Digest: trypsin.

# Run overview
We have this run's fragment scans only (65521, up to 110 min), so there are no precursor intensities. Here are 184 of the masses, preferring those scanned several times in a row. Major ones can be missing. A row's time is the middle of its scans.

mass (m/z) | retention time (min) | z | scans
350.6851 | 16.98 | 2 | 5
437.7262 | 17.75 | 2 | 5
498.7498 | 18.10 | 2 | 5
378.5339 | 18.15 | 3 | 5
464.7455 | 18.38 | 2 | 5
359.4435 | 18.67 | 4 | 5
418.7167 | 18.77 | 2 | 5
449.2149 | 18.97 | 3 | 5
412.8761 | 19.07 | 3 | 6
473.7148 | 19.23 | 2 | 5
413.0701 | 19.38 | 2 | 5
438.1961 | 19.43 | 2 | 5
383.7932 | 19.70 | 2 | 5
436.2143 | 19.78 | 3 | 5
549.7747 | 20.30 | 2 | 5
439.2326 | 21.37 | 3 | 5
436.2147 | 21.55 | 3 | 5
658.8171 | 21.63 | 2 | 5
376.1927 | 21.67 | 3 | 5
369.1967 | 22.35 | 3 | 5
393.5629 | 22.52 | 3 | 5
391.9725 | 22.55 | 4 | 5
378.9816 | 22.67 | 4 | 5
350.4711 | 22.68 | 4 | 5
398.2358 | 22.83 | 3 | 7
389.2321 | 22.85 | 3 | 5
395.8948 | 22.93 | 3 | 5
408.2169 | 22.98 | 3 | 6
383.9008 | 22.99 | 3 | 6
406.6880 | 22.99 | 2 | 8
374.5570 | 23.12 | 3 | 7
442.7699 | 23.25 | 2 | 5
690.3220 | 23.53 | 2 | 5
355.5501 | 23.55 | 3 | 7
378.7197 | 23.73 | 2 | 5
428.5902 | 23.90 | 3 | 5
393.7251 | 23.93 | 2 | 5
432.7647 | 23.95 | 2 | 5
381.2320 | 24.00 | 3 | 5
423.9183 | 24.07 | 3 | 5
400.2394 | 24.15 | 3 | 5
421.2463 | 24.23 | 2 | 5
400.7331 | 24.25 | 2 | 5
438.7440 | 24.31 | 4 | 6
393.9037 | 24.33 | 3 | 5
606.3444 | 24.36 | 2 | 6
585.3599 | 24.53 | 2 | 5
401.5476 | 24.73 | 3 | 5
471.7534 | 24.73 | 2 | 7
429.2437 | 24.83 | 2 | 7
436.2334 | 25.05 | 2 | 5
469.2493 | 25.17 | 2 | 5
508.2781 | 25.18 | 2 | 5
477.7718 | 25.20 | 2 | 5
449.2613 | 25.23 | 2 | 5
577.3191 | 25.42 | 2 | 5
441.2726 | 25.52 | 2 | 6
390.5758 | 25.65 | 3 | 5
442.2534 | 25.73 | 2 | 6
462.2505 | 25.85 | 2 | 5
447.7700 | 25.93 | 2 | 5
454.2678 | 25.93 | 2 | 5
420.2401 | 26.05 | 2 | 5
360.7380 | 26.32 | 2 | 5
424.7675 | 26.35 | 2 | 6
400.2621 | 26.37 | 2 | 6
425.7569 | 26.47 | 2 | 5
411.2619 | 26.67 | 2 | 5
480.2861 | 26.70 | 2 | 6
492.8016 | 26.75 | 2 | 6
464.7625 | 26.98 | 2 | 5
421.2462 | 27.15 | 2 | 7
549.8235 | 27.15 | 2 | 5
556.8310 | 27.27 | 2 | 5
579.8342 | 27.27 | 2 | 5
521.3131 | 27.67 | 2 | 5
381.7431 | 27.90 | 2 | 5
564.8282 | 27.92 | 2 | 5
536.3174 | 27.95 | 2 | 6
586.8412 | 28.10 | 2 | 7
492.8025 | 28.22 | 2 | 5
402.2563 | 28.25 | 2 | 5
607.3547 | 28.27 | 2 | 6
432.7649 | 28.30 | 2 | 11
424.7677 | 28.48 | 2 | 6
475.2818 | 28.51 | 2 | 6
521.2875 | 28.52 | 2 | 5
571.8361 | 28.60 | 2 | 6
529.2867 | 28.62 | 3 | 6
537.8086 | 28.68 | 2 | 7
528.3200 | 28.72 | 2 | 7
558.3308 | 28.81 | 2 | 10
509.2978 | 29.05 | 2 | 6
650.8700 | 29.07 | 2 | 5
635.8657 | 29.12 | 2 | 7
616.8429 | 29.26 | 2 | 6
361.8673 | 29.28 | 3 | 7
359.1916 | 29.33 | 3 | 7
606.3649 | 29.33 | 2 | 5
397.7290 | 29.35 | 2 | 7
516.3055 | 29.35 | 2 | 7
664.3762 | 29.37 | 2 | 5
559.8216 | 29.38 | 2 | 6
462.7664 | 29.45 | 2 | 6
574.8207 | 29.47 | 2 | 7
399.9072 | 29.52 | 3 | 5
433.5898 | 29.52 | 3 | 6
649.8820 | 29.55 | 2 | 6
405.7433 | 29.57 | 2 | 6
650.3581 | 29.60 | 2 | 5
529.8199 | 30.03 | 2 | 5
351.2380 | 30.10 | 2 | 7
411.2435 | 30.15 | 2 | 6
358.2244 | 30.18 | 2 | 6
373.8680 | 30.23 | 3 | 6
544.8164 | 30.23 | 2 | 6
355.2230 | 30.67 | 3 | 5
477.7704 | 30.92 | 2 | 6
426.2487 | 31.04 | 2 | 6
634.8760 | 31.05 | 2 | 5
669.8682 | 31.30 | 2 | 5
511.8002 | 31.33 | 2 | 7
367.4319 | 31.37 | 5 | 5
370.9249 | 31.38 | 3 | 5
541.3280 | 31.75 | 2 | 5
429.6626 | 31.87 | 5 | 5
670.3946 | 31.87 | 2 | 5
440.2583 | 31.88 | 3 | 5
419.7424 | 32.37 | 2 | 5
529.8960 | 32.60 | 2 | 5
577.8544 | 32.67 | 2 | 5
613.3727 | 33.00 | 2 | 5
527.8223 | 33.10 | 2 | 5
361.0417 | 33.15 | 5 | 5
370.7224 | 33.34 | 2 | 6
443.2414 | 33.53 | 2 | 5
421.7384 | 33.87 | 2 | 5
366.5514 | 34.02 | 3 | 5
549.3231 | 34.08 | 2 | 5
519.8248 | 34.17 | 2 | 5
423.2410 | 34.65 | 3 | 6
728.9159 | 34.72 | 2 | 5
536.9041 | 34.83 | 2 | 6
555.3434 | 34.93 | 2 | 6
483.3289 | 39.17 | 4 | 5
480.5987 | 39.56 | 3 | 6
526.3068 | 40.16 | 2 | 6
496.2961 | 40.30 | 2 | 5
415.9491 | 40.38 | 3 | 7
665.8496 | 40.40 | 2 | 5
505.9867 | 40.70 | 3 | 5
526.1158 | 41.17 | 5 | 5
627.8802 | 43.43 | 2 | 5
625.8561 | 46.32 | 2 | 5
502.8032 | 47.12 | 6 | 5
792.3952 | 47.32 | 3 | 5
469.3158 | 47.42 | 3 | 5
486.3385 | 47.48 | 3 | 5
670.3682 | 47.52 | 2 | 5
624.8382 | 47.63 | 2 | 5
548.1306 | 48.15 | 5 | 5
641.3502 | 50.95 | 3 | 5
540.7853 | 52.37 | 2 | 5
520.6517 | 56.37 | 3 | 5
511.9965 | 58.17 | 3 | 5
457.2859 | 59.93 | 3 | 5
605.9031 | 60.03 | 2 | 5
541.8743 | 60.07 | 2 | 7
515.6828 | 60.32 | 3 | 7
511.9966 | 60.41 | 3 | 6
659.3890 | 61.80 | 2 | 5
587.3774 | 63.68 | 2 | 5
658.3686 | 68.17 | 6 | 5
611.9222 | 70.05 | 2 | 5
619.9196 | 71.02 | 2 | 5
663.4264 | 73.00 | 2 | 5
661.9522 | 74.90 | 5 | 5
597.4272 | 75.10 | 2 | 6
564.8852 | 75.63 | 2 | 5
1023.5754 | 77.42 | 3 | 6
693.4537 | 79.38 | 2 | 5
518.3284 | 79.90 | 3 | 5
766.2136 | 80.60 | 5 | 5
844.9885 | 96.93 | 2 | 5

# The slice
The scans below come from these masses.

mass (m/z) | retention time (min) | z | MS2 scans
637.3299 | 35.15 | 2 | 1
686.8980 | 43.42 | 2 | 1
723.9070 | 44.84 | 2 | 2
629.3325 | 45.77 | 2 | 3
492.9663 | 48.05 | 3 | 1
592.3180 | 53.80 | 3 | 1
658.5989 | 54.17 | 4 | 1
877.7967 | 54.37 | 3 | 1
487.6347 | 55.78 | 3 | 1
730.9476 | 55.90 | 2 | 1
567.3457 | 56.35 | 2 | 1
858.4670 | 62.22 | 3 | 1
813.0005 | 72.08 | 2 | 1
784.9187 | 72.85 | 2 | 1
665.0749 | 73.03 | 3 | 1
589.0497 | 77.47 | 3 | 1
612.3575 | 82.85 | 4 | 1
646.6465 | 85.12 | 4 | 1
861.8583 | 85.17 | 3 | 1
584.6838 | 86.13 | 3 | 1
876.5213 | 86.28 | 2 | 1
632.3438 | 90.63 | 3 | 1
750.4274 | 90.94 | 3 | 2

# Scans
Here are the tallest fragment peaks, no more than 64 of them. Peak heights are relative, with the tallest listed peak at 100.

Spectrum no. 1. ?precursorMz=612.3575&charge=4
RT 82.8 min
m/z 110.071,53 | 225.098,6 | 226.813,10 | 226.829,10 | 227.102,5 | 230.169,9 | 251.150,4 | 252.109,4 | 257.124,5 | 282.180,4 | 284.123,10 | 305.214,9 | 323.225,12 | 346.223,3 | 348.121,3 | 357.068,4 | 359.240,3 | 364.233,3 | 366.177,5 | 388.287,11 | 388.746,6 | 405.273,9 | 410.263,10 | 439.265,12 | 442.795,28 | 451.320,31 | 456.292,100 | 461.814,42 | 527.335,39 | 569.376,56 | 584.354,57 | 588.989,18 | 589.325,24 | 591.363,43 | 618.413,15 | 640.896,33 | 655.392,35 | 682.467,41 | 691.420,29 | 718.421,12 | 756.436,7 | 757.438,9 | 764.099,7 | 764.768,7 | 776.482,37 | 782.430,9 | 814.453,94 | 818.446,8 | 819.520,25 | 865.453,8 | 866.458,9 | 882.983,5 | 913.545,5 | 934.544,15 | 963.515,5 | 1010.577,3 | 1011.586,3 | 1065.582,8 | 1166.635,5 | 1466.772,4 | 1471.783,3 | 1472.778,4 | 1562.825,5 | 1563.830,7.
Sequences that fit:
  [TMTpro]-FK[TMTpro]PADLTMDHLIPIAR | confident, 99%
Fragment annotation: 110.071 [immonium H]; 251.150 [int. HL]; 282.180 [int. PIA]; 284.123 [int. PAD]; 305.214 [tag ion]; 348.121 [int. TMD]; 359.240 [y3]; 364.233 [int. HLI]; 366.177 [int. DHL]; 410.263 [y7 2+]; 439.265 [y4-NH3]; 442.795 [b2 2+]; 456.292 [y4]; 569.376 [y5]; 584.354 [b5 2+]; 588.989 [b10 3+]; 589.325 [b10 3+ 13C]; 640.896 [b6 2+]; 682.467 [y6]; 691.420 [b7 2+]; 814.453 [b9 2+]; 819.520 [y7]; 882.983 [b10 2+]; 934.544 [y8]; 1065.582 [y9]; 1166.635 [y10]; 1562.825 [y14]; 1563.830 [y14 13C]

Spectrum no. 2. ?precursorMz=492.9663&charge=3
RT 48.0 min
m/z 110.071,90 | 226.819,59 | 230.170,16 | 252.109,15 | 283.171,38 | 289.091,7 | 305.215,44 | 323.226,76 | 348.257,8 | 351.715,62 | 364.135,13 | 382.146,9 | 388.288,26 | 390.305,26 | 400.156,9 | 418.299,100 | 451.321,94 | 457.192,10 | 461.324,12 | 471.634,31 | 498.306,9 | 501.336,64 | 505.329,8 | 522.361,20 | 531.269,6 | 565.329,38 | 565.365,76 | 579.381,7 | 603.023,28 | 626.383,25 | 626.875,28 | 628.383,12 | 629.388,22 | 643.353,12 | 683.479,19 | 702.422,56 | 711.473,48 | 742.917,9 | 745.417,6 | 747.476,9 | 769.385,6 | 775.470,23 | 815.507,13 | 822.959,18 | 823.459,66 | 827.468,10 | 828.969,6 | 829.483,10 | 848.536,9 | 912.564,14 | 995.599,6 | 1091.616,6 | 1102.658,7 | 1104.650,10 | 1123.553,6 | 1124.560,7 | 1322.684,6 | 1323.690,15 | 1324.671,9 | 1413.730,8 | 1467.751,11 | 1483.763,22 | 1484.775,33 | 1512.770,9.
Sequences that fit:
  [TMTpro]-LM[Oxidation]PLHNK[TMTpro] | confident, 99%
Fragment annotation: 110.071 [immonium H]; 305.215 [tag ion]; 351.715 [y3 2+]; 390.305 [a1]; 418.299 [b1]; 451.321 [y1]; 471.634 [precursor-CH4SO 3+]; 501.336 [b2-CH4SO]; 565.329 [b2]; 565.365 [y2]; 702.422 [y3]; 711.473 [b4-CH4SO]; 747.476 [a4]; 775.470 [b4]; 815.507 [y4]; 848.536 [b5-CH4SO]; 912.564 [y5]; 995.599 [y6-CH4SO]

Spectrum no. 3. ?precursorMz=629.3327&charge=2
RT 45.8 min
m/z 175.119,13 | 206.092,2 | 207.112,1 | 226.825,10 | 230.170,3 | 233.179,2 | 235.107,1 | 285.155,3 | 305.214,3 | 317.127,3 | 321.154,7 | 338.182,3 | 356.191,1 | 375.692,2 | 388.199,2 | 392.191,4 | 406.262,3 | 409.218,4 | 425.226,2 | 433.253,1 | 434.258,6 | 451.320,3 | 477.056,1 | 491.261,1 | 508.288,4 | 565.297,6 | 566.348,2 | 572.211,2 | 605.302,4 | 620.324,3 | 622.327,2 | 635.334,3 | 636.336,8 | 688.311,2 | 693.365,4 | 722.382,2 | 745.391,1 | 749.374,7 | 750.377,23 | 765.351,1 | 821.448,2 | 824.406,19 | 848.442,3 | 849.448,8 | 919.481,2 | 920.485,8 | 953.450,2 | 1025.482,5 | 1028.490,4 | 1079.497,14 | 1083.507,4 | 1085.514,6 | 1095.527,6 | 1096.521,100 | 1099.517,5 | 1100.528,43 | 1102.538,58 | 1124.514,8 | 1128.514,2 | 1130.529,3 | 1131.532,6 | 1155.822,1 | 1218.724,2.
Sequences that fit:
  [TMTpro]-EMANVAYR | confident, 99%
Fragment annotation: 175.119 [y1]; 285.155 [int. ANV]; 305.214 [tag ion]; 317.127 [int. MAN]; 321.154 [y2-NH3]; 338.182 [y2]; 356.191 [int. ANVA]; 392.191 [y3-NH3]; 406.262 [a1]; 409.218 [y3]; 434.258 [b1]; 491.261 [y4-NH3]; 508.288 [y4]; 565.297 [b2]; 605.302 [y5-NH3]; 620.324 [precursor-H2O 2+]; 622.327 [y5]; 636.336 [b3]; 693.365 [y6]; 722.382 [a4]; 750.377 [b4]; 821.448 [a5]; 824.406 [y7]; 849.448 [b5]; 920.485 [b6]

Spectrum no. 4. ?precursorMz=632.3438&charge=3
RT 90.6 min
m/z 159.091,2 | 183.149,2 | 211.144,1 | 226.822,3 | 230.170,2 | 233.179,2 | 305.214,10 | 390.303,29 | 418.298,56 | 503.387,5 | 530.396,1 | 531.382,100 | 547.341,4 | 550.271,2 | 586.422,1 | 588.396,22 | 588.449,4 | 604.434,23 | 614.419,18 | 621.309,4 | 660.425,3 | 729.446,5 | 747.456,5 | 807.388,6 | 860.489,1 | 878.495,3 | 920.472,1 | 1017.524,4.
Sequences that fit:
  [TMTpro]-LELSMPLWANGFGR | confident, 99%
Fragment annotation: 159.091 [immonium W]; 305.214 [tag ion]; 390.303 [a1]; 418.298 [b1]; 547.341 [b2]; 550.271 [y5]; 621.309 [y6]; 660.425 [b3]; 729.446 [b4-H2O]; 747.456 [b4]; 807.388 [y7]; 860.489 [b5-H2O]; 878.495 [b5]; 920.472 [y8]; 1017.524 [y9]

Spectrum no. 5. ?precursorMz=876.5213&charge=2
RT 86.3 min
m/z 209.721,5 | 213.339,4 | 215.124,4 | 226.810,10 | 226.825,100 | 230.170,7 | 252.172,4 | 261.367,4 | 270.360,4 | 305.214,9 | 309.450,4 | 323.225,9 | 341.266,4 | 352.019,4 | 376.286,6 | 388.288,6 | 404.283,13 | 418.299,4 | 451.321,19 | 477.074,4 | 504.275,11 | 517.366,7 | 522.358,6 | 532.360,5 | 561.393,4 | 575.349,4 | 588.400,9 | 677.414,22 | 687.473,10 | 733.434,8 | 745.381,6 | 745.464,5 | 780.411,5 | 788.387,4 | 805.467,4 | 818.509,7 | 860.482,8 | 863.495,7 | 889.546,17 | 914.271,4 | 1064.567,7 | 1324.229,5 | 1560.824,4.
Sequences that fit:
  [TMTpro]-VALVMAWPEK[TMTpro] | confident, 98%
Fragment annotation: 305.214 [tag ion]; 376.286 [a1]; 404.283 [b1]; 451.321 [y1]; 588.400 [b3]; 677.414 [y3]; 687.473 [b4]; 818.509 [b5]; 863.495 [y4]; 889.546 [b6]

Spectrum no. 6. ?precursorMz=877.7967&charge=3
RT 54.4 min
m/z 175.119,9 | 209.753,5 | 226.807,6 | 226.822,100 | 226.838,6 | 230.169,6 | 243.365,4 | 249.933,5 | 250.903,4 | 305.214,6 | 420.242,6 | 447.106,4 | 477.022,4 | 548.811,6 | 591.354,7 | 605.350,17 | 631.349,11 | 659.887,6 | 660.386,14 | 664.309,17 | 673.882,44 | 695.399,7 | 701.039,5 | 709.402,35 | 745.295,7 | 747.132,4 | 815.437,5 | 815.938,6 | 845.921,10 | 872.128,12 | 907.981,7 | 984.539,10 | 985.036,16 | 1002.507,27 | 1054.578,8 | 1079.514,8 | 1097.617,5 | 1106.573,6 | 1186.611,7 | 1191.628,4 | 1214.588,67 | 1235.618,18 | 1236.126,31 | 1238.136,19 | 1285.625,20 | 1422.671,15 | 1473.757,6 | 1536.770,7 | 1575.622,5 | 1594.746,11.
Sequences that fit:
  [TMTpro]-DEDK[TMTpro]LHAPDNAWVQQTR | confident, 99%
Fragment annotation: 175.119 [y1]; 305.214 [tag ion]; 420.242 [b1]; 548.811 [b4 2+]; 605.350 [b5 2+]; 631.349 [y5]; 664.309 [b3]; 673.882 [b6 2+]; 709.402 [b7 2+]; 815.437 [b9 2+]; 815.938 [b9 2+ 13C]; 872.128 [precursor-NH3 3+]; 907.981 [b11 2+]; 984.539 [y14 2+]; 985.036 [y14 2+ 13C]; 1002.507 [y8]; 1106.573 [y16 2+]; 1214.588 [y10]; 1285.625 [y11]; 1422.671 [y12]

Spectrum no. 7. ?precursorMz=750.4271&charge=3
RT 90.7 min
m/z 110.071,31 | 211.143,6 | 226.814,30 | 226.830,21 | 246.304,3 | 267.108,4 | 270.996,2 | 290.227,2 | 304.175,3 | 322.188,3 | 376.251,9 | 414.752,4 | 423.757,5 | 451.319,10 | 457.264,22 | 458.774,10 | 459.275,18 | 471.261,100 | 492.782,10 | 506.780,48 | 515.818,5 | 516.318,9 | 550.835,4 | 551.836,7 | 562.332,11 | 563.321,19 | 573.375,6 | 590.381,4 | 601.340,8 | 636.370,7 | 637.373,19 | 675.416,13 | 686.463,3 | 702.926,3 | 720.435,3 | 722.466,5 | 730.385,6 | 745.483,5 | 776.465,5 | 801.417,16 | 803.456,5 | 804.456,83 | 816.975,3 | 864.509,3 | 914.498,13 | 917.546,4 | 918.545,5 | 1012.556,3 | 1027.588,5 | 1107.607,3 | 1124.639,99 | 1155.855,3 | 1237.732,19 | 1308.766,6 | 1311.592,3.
Sequences that fit:
  [TMTpro]-AWLEHALPLIAEQLQGR | confident, 99%
Fragment annotation: 110.071 [immonium H]; 211.143 [int. LP]; 267.108 [int. EH]; 322.188 [int. HAL]; 376.251 [b1]; 471.261 [b5 2+]; 506.780 [b6 2+]; 562.332 [b2]; 563.321 [b7 2+]; 601.340 [y5]; 675.416 [b3]; 730.385 [y6]; 776.465 [a4]; 801.417 [y7]; 804.456 [b4]; 914.498 [y8]; 1012.556 [b6]; 1027.588 [y9]; 1124.639 [y10]; 1237.732 [y11]; 1308.766 [y12]

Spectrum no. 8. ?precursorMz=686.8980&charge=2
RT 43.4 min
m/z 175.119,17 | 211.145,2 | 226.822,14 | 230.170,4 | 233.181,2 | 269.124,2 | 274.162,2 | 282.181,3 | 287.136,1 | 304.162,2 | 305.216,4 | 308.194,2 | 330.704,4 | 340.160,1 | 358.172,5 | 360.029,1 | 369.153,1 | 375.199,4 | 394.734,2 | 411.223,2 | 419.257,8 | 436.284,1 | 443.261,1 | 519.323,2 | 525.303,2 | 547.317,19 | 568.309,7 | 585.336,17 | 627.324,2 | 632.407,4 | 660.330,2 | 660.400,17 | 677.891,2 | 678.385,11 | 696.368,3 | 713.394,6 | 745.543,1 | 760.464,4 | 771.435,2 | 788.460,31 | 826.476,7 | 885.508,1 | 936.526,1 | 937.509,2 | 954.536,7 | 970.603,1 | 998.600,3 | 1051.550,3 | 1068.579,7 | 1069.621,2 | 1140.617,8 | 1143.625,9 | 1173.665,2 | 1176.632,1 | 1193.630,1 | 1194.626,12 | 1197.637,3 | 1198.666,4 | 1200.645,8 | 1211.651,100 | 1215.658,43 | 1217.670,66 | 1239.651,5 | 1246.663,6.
Sequences that fit:
  [TMTpro]-NQIQPIAER | confident, 99%
Fragment annotation: 175.119 [y1]; 282.181 [int. PIA]; 287.136 [y2-NH3]; 304.162 [y2]; 305.216 [tag ion]; 358.172 [y3-NH3]; 375.199 [y3]; 411.223 [int. PIAE]; 419.257 [b1]; 519.323 [a2]; 547.317 [b2]; 568.309 [y5-NH3]; 585.336 [y5]; 632.407 [a3]; 660.400 [b3]; 677.891 [precursor-H2O 2+]; 678.385 [precursor-NH3 2+]; 696.368 [y6-NH3]; 713.394 [y6]; 760.464 [a4]; 771.435 [b4-NH3]; 788.460 [b4]; 826.476 [y7]; 885.508 [b5]; 936.526 [y8-H2O]; 937.509 [y8-NH3]; 954.536 [y8]; 970.603 [a6]; 998.600 [b6]; 1198.666 [b8]

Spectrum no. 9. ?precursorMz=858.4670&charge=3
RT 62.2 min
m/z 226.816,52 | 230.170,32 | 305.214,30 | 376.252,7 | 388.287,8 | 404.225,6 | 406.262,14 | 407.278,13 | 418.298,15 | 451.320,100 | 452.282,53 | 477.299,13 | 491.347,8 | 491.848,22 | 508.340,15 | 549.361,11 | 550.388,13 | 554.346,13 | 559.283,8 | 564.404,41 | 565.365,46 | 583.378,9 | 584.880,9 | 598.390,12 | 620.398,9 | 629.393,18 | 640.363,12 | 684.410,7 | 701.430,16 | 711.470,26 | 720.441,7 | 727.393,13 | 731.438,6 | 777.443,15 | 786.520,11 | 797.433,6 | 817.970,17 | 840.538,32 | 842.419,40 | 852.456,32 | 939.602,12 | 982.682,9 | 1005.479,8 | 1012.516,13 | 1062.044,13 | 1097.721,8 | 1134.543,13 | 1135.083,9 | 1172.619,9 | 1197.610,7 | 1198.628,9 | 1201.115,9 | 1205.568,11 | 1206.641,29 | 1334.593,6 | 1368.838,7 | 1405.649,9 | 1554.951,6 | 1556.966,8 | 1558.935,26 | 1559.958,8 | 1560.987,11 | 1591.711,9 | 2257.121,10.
Sequences that fit:
  [TMTpro]-TAYSDYEAEAADK[TMTpro]VK[TMTpro] | confident, 99%
Fragment annotation: 305.214 [tag ion]; 406.262 [b1]; 451.320 [y1]; 477.299 [b2]; 491.848 [y3 2+]; 549.361 [y4 2+]; 550.388 [y2]; 584.880 [y5 2+]; 620.398 [y6 2+]; 640.363 [b3]; 720.441 [y8 2+]; 727.393 [b4]; 842.419 [b5]; 852.456 [precursor-H2O 3+]; 982.682 [y3]; 1005.479 [b6]; 1012.516 [b13 2+]; 1062.044 [b14 2+]; 1097.721 [y4]; 1134.543 [b7]; 1205.568 [b8]; 1334.593 [b9]; 1368.838 [y7]; 1405.649 [b10]; 1591.711 [b12]

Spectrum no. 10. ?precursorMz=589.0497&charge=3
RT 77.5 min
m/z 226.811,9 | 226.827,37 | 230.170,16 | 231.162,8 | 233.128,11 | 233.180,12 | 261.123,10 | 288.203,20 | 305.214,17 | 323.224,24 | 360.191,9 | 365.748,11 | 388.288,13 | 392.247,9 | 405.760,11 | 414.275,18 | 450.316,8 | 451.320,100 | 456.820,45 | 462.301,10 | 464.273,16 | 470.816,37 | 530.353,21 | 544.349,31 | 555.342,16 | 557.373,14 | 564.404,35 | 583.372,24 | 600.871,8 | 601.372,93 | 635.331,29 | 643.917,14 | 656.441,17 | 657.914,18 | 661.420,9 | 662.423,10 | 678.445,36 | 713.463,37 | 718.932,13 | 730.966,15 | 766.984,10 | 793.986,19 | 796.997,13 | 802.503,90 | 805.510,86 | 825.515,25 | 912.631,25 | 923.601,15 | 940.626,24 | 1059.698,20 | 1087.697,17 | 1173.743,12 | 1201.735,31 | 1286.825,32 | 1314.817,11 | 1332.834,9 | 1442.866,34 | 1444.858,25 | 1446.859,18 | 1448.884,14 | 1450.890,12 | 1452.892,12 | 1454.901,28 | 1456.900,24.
Sequences that fit:
  [TMTpro]-RIVGPLFNIK[TMTpro] | confident, 99%
Fragment annotation: 231.162 [b1 2+]; 305.214 [tag ion]; 365.748 [b4 2+]; 405.760 [b5-NH3 2+]; 414.275 [b5 2+]; 451.320 [y1]; 462.301 [b6-NH3 2+]; 470.816 [b6 2+]; 544.349 [b7 2+]; 557.373 [b2-NH3]; 564.404 [y2]; 583.372 [precursor-NH3 3+]; 601.372 [b8 2+]; 656.441 [b3-NH3]; 657.914 [b9 2+]; 661.420 [y3-NH3]; 678.445 [y3]; 713.463 [b4-NH3]; 825.515 [y4]; 912.631 [a6]; 923.601 [b6-NH3]; 940.626 [b6]; 1059.698 [a7]; 1087.697 [b7]; 1173.743 [a8]; 1201.735 [b8]; 1286.825 [a9]; 1314.817 [b9]

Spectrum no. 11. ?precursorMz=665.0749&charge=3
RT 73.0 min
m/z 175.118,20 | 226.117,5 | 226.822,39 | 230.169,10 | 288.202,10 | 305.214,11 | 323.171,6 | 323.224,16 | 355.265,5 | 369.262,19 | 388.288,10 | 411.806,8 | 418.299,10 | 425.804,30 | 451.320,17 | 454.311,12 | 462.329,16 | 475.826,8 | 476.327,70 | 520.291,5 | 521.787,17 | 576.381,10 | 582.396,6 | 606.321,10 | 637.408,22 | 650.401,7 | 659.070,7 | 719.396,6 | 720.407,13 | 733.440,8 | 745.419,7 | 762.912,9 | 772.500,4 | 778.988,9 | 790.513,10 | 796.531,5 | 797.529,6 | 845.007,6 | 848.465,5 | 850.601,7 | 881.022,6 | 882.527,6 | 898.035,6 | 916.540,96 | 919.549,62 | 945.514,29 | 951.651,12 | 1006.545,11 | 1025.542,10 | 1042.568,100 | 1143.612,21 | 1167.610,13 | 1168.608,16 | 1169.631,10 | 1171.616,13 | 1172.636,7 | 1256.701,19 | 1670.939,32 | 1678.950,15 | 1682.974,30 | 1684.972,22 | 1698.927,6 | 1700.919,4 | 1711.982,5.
Sequences that fit:
  [TMTpro]-K[TMTpro]LTPPQISTLMR | confident, 99%
Fragment annotation: 175.118 [y1]; 305.214 [tag ion]; 323.171 [int. PPQ]; 369.262 [b1 2+]; 425.804 [b2 2+]; 476.327 [b3 2+]; 520.291 [y4]; 521.787 [y9 2+]; 637.408 [b6 2+]; 659.070 [precursor-H2O 3+]; 720.407 [y6]; 778.988 [b9-H2O 2+]; 848.465 [y7]; 850.601 [b2]; 945.514 [y8]; 951.651 [b3]; 1025.542 [y9-NH3]; 1042.568 [y9]; 1143.612 [y10]; 1256.701 [y11]

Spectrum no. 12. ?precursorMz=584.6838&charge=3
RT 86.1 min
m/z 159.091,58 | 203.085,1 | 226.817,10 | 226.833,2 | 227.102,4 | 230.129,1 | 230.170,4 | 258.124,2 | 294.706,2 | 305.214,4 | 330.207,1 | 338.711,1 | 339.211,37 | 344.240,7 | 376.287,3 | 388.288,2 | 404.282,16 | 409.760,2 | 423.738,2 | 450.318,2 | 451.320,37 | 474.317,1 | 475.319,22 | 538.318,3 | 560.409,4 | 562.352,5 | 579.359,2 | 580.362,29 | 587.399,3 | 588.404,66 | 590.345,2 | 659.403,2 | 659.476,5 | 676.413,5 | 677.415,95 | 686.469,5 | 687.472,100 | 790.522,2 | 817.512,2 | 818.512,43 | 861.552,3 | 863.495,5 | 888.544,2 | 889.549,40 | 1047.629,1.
Same neutral mass as scan 5, at another charge and at about the same time. Shared peaks include that scan's b1, b3, b4, b5, b6, y1, y3 and y4.
Sequences that fit:
  [TMTpro]-VALVMAWPEK[TMTpro] | confident, 99%
Fragment annotation: 159.091 [immonium W]; 203.085 [int. MA]; 227.102 [int. PE]; 230.129 [int. AW-CO]; 258.124 [int. AW]; 305.214 [tag ion]; 330.207 [y3-H2O 2+]; 339.211 [y3 2+]; 376.287 [a1]; 404.282 [b1]; 423.738 [y4-NH3 2+]; 451.320 [y1]; 475.319 [b2]; 560.409 [a3]; 562.352 [y2-H2O]; 580.362 [y2]; 588.404 [b3]; 659.403 [y3-H2O]; 659.476 [a4]; 677.415 [y3]; 687.472 [b4]; 790.522 [a5]; 818.512 [b5]; 861.552 [a6]; 863.495 [y4]; 889.549 [b6]

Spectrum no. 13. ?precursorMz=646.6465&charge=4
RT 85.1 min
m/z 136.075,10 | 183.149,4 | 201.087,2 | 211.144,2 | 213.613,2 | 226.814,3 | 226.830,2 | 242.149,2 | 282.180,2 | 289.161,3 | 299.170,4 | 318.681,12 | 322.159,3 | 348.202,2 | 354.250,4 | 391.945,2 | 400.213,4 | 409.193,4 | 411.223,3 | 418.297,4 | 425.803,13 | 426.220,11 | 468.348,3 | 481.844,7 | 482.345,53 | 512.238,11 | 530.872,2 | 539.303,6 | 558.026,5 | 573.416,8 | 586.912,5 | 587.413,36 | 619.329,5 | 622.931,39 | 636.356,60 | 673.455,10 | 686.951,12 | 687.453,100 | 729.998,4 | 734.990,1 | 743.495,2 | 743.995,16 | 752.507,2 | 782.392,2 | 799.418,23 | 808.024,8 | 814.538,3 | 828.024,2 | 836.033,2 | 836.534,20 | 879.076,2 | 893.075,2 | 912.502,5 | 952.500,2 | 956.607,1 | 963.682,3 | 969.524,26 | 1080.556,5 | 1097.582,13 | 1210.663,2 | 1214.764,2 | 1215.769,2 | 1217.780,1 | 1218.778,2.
Sequences that fit:
  [TMTpro]-IK[TMTpro]LPLAEIQGLYPIHNR | confident, 99%
Fragment annotation: 136.075 [immonium Y]; 183.149 [int. LP-CO]; 201.087 [int. AE]; 211.144 [int. LP]; 213.613 [y3 2+]; 242.149 [int. IQ]; 282.180 [int. PLA]; 289.161 [y2]; 299.170 [int. IQG]; 318.681 [y5 2+]; 348.202 [int. PIH]; 400.213 [y6 2+]; 409.193 [y3-NH3]; 411.223 [int. PLAE]; 418.297 [b1]; 425.803 [b2 2+]; 426.220 [y3]; 482.345 [b3 2+]; 530.872 [b4 2+]; 539.303 [y4]; 587.413 [b5 2+]; 619.329 [y5-NH3]; 622.931 [b6 2+]; 636.356 [y5]; 687.453 [b7 2+]; 734.990 [b8-H2O 2+]; 743.995 [b8 2+]; 782.392 [y6-NH3]; 799.418 [y6]; 808.024 [b9 2+]; 828.024 [b10-NH3 2+]; 836.534 [b10 2+]; 893.075 [b11 2+]; 912.502 [y7]; 952.500 [y8-NH3]; 963.682 [b3]; 969.524 [y8]; 1080.556 [y9-NH3]; 1097.582 [y9]; 1210.663 [y10]

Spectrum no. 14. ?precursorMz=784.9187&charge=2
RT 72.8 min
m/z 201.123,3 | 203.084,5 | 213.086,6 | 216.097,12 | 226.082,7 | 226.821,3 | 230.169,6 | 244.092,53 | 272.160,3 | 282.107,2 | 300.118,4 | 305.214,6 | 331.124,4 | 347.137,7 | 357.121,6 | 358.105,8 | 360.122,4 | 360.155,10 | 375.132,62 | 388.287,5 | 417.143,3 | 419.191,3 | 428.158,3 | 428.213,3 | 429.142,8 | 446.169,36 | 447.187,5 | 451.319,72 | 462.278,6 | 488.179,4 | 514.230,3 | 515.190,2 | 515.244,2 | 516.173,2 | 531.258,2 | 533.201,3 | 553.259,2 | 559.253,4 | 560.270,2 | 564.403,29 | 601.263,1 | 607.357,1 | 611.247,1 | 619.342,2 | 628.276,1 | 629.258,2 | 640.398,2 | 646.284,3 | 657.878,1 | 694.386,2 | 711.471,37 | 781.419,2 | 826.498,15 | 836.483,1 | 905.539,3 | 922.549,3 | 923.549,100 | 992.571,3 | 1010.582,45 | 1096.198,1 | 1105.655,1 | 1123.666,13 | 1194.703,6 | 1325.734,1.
Sequences that fit:
  NEMALSPDFIK[TMTpro] | confident, 99%
Fragment annotation: 201.123 [int. LS]; 203.084 [int. MA]; 213.086 [int. PD]; 216.097 [a2]; 226.082 [b2-H2O]; 244.092 [b2]; 272.160 [int. ALS]; 282.107 [int. SPD-H2O]; 300.118 [int. SPD]; 305.214 [tag ion]; 347.137 [a3]; 357.121 [b3-H2O]; 358.105 [b3-NH3]; 360.155 [int. PDF]; 375.132 [b3]; 428.158 [b4-H2O]; 429.142 [b4-NH3]; 446.169 [b4]; 447.187 [int. SPDF]; 451.319 [y1]; 462.278 [y5 2+]; 531.258 [a5]; 559.253 [b5]; 564.403 [y2]; 628.276 [b6-H2O]; 629.258 [b6-NH3]; 646.284 [b6]; 711.471 [y3]; 826.498 [y4]; 905.539 [y5-H2O]; 923.549 [y5]; 992.571 [y6-H2O]; 1010.582 [y6]; 1105.655 [y7-H2O]; 1123.666 [y7]; 1194.703 [y8]; 1325.734 [y9]

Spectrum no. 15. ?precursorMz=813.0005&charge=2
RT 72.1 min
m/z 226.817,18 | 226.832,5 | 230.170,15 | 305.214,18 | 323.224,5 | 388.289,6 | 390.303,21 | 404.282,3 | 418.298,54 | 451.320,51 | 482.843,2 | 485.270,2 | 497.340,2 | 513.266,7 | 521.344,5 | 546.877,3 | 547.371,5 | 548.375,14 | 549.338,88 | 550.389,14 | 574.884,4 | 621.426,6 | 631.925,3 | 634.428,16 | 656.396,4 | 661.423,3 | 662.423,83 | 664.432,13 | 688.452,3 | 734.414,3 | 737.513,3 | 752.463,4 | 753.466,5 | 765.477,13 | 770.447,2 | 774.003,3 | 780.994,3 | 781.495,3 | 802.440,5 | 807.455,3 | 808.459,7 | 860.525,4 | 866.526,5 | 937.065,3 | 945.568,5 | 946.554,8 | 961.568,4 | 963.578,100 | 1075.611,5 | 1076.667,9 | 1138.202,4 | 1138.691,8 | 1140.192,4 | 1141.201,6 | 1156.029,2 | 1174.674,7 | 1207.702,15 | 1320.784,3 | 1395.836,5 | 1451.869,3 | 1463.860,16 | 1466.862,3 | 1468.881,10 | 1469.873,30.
Sequences that fit:
  [TMTpro]-IMIPTTNVK[TMTpro] | confident, 99%
Fragment annotation: 305.214 [tag ion]; 390.303 [a1]; 418.298 [b1]; 451.320 [y1]; 513.266 [int. PTTNV]; 521.344 [a2]; 549.338 [b2]; 550.389 [y2]; 634.428 [a3]; 662.423 [b3]; 664.432 [y3]; 765.477 [y4]; 860.525 [b5]; 866.526 [y5]; 945.568 [y6-H2O]; 946.554 [y6-NH3]; 961.568 [b6]; 963.578 [y6]; 1075.611 [b7]; 1076.667 [y7]; 1174.674 [b8]; 1207.702 [y8]

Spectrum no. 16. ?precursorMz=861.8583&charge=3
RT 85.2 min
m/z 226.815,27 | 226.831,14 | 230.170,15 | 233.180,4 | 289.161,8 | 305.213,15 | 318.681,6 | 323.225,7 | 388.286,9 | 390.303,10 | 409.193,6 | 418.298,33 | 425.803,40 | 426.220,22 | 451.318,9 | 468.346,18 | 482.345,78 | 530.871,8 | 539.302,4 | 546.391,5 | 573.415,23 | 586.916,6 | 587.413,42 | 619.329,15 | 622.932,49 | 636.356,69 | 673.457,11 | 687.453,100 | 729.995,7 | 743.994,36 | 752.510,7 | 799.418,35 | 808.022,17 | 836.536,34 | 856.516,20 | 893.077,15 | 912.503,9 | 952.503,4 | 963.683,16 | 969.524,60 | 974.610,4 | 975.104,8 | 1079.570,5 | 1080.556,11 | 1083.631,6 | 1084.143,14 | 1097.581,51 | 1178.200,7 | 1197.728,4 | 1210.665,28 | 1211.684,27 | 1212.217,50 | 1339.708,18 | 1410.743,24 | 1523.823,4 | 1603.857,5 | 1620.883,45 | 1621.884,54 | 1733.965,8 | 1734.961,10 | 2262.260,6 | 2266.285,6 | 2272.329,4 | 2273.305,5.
Same neutral mass as scan 13, in a different charge state and at about the same time. Shared peaks include that scan's y4, y5, y5 2+, y6, y7, y8, y9 and y10.
Sequences that fit:
  [TMTpro]-IK[TMTpro]LPLAEIQGLYPIHNR | confident, 99%
Fragment annotation: 289.161 [y2]; 305.213 [tag ion]; 318.681 [y5 2+]; 390.303 [a1]; 409.193 [y3-NH3]; 418.298 [b1]; 425.803 [b2 2+]; 426.220 [y3]; 482.345 [b3 2+]; 530.871 [b4 2+]; 539.302 [y4]; 546.391 [int. K[TMTpro]L]; 587.413 [b5 2+]; 619.329 [y5-NH3]; 622.932 [b6 2+]; 636.356 [y5]; 687.453 [b7 2+]; 743.994 [b8 2+]; 799.418 [y6]; 808.022 [b9 2+]; 836.536 [b10 2+]; 893.077 [b11 2+]; 912.503 [y7]; 952.503 [y8-NH3]; 963.683 [b3]; 969.524 [y8]; 974.610 [b12 2+]; 975.104 [b12 2+ 13C]; 1080.556 [y9-NH3]; 1083.631 [y16 2+]; 1097.581 [y9]; 1210.665 [y10]; 1339.708 [y11]; 1410.743 [y12]; 1523.823 [y13]; 1603.857 [y14-NH3]; 1620.883 [y14]; 1621.884 [y14 13C]; 1733.965 [y15]; 1734.961 [y15 13C]

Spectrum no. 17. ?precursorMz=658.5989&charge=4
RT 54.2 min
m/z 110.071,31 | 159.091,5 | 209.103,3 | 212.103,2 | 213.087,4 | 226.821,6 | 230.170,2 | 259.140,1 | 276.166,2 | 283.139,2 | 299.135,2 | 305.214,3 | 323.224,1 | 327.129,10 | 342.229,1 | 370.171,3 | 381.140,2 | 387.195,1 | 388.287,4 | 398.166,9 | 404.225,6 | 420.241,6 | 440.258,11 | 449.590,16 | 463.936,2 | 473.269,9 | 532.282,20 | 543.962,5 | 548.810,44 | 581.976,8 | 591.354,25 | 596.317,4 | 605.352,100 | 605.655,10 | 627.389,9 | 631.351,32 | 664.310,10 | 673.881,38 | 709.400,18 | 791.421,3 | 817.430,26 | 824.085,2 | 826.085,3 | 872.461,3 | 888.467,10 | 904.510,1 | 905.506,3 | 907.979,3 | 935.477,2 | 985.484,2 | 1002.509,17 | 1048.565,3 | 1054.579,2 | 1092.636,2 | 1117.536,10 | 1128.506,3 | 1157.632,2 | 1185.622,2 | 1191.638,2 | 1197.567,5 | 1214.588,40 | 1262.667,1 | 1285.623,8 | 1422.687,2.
The same neutral mass as scan 6, in a different charge state and at about the same time. Shared peaks include that scan's b6 2+, b7 2+, b11 2+, y5, y8, y10, y11 and y12.
Sequences that fit:
  [TMTpro]-DEDK[TMTpro]LHAPDNAWVQQTR | confident, 99%
Fragment annotation: 110.071 [immonium H]; 159.091 [immonium W]; 209.103 [int. HA]; 213.087 [int. PD]; 259.140 [y2-NH3]; 276.166 [y2]; 305.214 [tag ion]; 327.129 [int. PDN]; 387.195 [y3-NH3]; 398.166 [int. APDN]; 404.225 [y3]; 420.241 [b1]; 449.590 [b6 3+]; 473.269 [b7 3+]; 532.282 [y4]; 543.962 [b9 3+]; 548.810 [b4 2+]; 581.976 [b10 3+]; 605.352 [b5 2+]; 605.655 [b11 3+]; 631.351 [y5]; 664.310 [b3]; 673.881 [b6 2+]; 709.400 [b7 2+]; 817.430 [y6]; 872.461 [b10 2+]; 888.467 [y7]; 907.979 [b11 2+]; 985.484 [y8-NH3]; 1002.509 [y8]; 1117.536 [y9]; 1197.567 [y10-NH3]; 1214.588 [y10]; 1285.623 [y11]; 1422.687 [y12]

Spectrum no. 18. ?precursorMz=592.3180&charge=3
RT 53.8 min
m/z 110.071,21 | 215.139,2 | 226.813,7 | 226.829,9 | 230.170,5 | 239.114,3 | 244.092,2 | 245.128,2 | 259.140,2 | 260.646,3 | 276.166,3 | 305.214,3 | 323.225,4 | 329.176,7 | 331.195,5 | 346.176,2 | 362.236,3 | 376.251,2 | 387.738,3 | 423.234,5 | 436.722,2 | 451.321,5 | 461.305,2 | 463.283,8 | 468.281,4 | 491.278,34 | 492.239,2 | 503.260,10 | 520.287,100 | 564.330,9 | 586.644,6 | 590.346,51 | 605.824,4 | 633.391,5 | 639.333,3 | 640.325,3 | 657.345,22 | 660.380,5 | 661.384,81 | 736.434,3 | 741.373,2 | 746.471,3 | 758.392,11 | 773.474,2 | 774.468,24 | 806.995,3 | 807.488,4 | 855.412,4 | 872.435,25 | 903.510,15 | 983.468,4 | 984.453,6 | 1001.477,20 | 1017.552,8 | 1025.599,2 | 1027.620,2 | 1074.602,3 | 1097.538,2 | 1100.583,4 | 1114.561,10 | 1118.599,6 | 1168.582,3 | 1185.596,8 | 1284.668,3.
Sequences that fit:
  [TMTpro]-GEVALENTHPFTR | confident, 99%
Fragment annotation: 110.071 [immonium H]; 239.114 [int. TH]; 244.092 [int. EN]; 245.128 [int. PF]; 259.140 [y2-NH3]; 260.646 [y4 2+]; 276.166 [y2]; 305.214 [tag ion]; 329.176 [y5 2+]; 346.176 [int. PFT]; 362.236 [b1]; 423.234 [y3]; 436.722 [y7 2+]; 463.283 [a2]; 491.278 [b2]; 492.239 [y8-H2O 2+]; 503.260 [y4-NH3]; 520.287 [y4]; 586.644 [precursor-NH3 3+]; 590.346 [b3]; 633.391 [a4]; 639.333 [y5-H2O]; 640.325 [y5-NH3]; 657.345 [y5]; 661.384 [b4]; 741.373 [y6-NH3]; 746.471 [a5]; 758.392 [y6]; 774.468 [b5]; 855.412 [y7-NH3]; 872.435 [y7]; 903.510 [b6]; 983.468 [y8-H2O]; 984.453 [y8-NH3]; 1001.477 [y8]; 1017.552 [b7]; 1097.538 [y9-NH3]; 1100.583 [b8-H2O]; 1114.561 [y9]; 1118.599 [b8]; 1168.582 [y10-NH3]; 1185.596 [y10]; 1284.668 [y11]

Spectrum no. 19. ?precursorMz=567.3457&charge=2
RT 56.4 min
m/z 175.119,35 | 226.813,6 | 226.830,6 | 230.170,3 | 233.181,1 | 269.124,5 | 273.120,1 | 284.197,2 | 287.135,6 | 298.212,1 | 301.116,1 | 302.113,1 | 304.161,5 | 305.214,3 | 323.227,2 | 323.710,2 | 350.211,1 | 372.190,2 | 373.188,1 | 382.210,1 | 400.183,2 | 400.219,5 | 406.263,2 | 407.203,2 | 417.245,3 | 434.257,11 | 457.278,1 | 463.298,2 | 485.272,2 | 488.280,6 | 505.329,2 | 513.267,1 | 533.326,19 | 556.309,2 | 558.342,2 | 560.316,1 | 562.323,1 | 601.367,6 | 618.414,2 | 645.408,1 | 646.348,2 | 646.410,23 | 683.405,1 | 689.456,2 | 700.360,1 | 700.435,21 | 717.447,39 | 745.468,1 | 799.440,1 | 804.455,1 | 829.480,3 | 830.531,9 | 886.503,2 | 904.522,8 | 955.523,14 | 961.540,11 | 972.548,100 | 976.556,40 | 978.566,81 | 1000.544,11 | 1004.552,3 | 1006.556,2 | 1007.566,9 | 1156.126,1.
Sequences that fit:
  [TMTpro]-EVLAIER | confident, 99%
Fragment annotation: 175.119 [y1]; 284.197 [int. VLA]; 287.135 [y2-NH3]; 298.212 [int. LAI]; 304.161 [y2]; 305.214 [tag ion]; 400.219 [y3-NH3]; 406.263 [a1]; 417.245 [y3]; 434.257 [b1]; 488.280 [y4]; 505.329 [a2]; 533.326 [b2]; 558.342 [precursor-H2O 2+]; 601.367 [y5]; 618.414 [a3]; 646.410 [b3]; 683.405 [y6-NH3]; 689.456 [a4]; 700.435 [y6]; 717.447 [b4]; 830.531 [b5]

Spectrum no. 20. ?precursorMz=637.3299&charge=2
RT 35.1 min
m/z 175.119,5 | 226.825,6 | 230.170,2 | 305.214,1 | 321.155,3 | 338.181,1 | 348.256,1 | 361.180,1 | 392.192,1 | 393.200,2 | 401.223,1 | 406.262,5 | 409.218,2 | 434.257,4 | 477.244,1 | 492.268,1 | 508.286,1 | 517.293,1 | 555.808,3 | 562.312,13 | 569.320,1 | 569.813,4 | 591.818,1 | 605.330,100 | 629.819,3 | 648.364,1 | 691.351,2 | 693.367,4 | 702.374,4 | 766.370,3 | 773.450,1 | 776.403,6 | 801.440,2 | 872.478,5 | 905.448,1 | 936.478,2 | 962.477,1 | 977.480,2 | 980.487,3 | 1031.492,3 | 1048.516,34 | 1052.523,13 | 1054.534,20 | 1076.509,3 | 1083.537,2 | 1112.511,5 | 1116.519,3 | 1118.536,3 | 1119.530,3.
Relative to scan 3, the neutral mass is about 15.99 Da heavier. Recurring here: scan 3's b1, y1, y2, y3, y4 and y6. Shifted by that mass: scan 3's b4 to 766.370, b6 to 936.478.
Sequences that fit:
  [TMTpro]-EM[Oxidation]ANVAYR | probable, 90%
Fragment annotation: 175.119 [y1]; 305.214 [tag ion]; 321.155 [y2-NH3]; 338.181 [y2]; 392.192 [y3-NH3]; 406.262 [a1]; 409.218 [y3]; 434.257 [b1]; 508.286 [y4]; 517.293 [b2-CH4SO]; 605.330 [precursor-CH4SO 2+]; 693.367 [y6]; 702.374 [b4-CH4SO]; 766.370 [b4]; 776.403 [y7-CH4SO]; 801.440 [b5-CH4SO]; 872.478 [b6-CH4SO]; 936.478 [b6]

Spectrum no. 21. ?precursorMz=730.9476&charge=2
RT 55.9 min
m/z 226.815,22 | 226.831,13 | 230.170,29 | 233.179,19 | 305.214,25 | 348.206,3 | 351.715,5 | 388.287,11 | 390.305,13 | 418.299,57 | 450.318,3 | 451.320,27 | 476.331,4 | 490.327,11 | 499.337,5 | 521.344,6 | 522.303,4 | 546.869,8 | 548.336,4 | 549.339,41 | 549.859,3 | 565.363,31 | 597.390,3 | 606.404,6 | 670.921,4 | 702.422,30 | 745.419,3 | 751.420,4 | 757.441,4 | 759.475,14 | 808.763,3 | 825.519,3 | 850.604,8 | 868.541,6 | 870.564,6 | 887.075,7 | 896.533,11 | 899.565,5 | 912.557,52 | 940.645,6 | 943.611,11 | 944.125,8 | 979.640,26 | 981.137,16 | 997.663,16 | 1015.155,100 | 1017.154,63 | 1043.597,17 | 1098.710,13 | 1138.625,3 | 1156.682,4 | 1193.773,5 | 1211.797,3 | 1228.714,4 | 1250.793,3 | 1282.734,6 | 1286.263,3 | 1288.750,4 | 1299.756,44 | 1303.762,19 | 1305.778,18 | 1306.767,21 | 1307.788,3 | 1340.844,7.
Against scan 2, this peptide measures about 16.00 Da lighter. The peaks in common include that scan's b1, y1, y2, y3 and y5. Shifted by that mass: scan 2's b2 to 549.339, b4 to 759.475.
Sequences that fit:
  [TMTpro]-LMPLHNK[TMTpro] | probable, 95%
Fragment annotation: 305.214 [tag ion]; 348.206 [int. PLH]; 390.305 [a1]; 418.299 [b1]; 451.320 [y1]; 521.344 [a2]; 522.303 [y6 2+]; 548.336 [y2-NH3]; 549.339 [b2]; 565.363 [y2]; 702.422 [y3]; 759.475 [b4]; 868.541 [a5]; 896.533 [b5]; 912.557 [y5]; 1043.597 [y6]
Probably mixed in: [TMTpro]-LK[TMTpro]EITGGK[TMTpro]K[TMTpro] (3+, m/z 730.81): 850.604 [b2]; 940.645 [y3]; 979.640 [b3]; 997.663 [y4]; 1098.710 [y5]; 1193.773 [b5]; 1211.797 [y6]; 1250.793 [b6]; 1340.844 [y7]

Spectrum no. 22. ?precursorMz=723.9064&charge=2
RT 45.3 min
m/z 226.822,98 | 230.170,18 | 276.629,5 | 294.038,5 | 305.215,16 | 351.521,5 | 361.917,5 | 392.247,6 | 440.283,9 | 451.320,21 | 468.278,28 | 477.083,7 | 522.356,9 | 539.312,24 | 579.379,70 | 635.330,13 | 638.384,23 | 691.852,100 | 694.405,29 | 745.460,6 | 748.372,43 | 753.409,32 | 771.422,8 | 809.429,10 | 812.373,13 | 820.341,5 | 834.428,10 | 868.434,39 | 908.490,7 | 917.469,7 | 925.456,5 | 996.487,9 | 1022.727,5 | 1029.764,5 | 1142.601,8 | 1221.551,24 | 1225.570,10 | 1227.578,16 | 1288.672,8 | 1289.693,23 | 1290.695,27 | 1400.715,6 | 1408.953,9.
Sequences that fit:
  [TMTpro]-YAVDN[Deamidated]GAK[TMTpro] | confident, 99%
Fragment annotation: 305.215 [tag ion]; 440.283 [a1]; 451.320 [y1]; 468.278 [b1]; 522.356 [y2]; 539.312 [b2]; 579.379 [y3]; 638.384 [b3]; 694.405 [y4]; 753.409 [b4]; 809.429 [y5]; 868.434 [b5]; 908.490 [y6]; 925.456 [b6]; 996.487 [b7]

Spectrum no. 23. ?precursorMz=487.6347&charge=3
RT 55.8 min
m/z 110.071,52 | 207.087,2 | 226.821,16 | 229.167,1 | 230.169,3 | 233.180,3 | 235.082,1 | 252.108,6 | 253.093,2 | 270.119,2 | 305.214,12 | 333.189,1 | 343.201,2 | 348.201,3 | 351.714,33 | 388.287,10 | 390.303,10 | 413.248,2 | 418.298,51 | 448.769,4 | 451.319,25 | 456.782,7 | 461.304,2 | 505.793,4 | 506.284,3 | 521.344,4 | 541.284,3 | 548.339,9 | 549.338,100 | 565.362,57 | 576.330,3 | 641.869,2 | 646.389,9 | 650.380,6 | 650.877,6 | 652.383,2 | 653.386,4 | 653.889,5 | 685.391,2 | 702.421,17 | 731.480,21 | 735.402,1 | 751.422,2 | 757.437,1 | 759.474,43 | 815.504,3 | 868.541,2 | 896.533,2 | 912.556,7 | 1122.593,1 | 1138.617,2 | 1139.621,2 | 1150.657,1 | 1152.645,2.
Same neutral mass as scan 21, in a different charge state and at about the same time. Shared peaks include that scan's b1, b2, b4, b5, y1, y2, y3 and y5.
Sequences that fit:
  [TMTpro]-LMPLHNK[TMTpro] | confident, 99%
Fragment annotation: 110.071 [immonium H]; 252.108 [int. HN]; 305.214 [tag ion]; 343.201 [y3-NH3 2+]; 348.201 [int. PLH]; 351.714 [y3 2+]; 390.303 [a1]; 418.298 [b1]; 448.769 [b5 2+]; 451.319 [y1]; 456.782 [y5 2+]; 505.793 [b6 2+]; 521.344 [a2]; 548.339 [y2-NH3]; 549.338 [b2]; 565.362 [y2]; 646.389 [b3]; 685.391 [y3-NH3]; 702.421 [y3]; 731.480 [a4]; 759.474 [b4]; 815.504 [y4]; 868.541 [a5]; 896.533 [b5]; 912.556 [y5]

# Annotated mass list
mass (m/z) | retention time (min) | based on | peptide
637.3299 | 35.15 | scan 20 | [TMTpro]-EM[Oxidation]ANVAYR
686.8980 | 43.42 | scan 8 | [TMTpro]-NQIQPIAER
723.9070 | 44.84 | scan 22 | [TMTpro]-YAVDN[Deamidated]GAK[TMTpro]
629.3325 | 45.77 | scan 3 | [TMTpro]-EMANVAYR
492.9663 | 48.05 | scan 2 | [TMTpro]-LM[Oxidation]PLHNK[TMTpro]
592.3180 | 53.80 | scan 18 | [TMTpro]-GEVALENTHPFTR
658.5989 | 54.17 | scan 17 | [TMTpro]-DEDK[TMTpro]LHAPDNAWVQQTR
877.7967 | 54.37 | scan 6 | [TMTpro]-DEDK[TMTpro]LHAPDNAWVQQTR
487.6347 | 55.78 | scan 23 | [TMTpro]-LMPLHNK[TMTpro]
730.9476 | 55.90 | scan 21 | [TMTpro]-LMPLHNK[TMTpro]
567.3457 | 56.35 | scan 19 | [TMTpro]-EVLAIER
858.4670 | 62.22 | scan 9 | [TMTpro]-TAYSDYEAEAADK[TMTpro]VK[TMTpro]
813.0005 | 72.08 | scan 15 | [TMTpro]-IMIPTTNVK[TMTpro]
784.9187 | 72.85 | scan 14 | NEMALSPDFIK[TMTpro]
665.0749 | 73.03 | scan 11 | [TMTpro]-K[TMTpro]LTPPQISTLMR
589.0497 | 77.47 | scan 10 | [TMTpro]-RIVGPLFNIK[TMTpro]
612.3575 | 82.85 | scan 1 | [TMTpro]-FK[TMTpro]PADLTMDHLIPIAR
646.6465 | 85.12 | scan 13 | [TMTpro]-IK[TMTpro]LPLAEIQGLYPIHNR
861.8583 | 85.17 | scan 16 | [TMTpro]-IK[TMTpro]LPLAEIQGLYPIHNR
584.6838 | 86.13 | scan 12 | [TMTpro]-VALVMAWPEK[TMTpro]
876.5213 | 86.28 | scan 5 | [TMTpro]-VALVMAWPEK[TMTpro]
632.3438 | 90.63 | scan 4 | [TMTpro]-LELSMPLWANGFGR
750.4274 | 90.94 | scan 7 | [TMTpro]-AWLEHALPLIAEQLQGR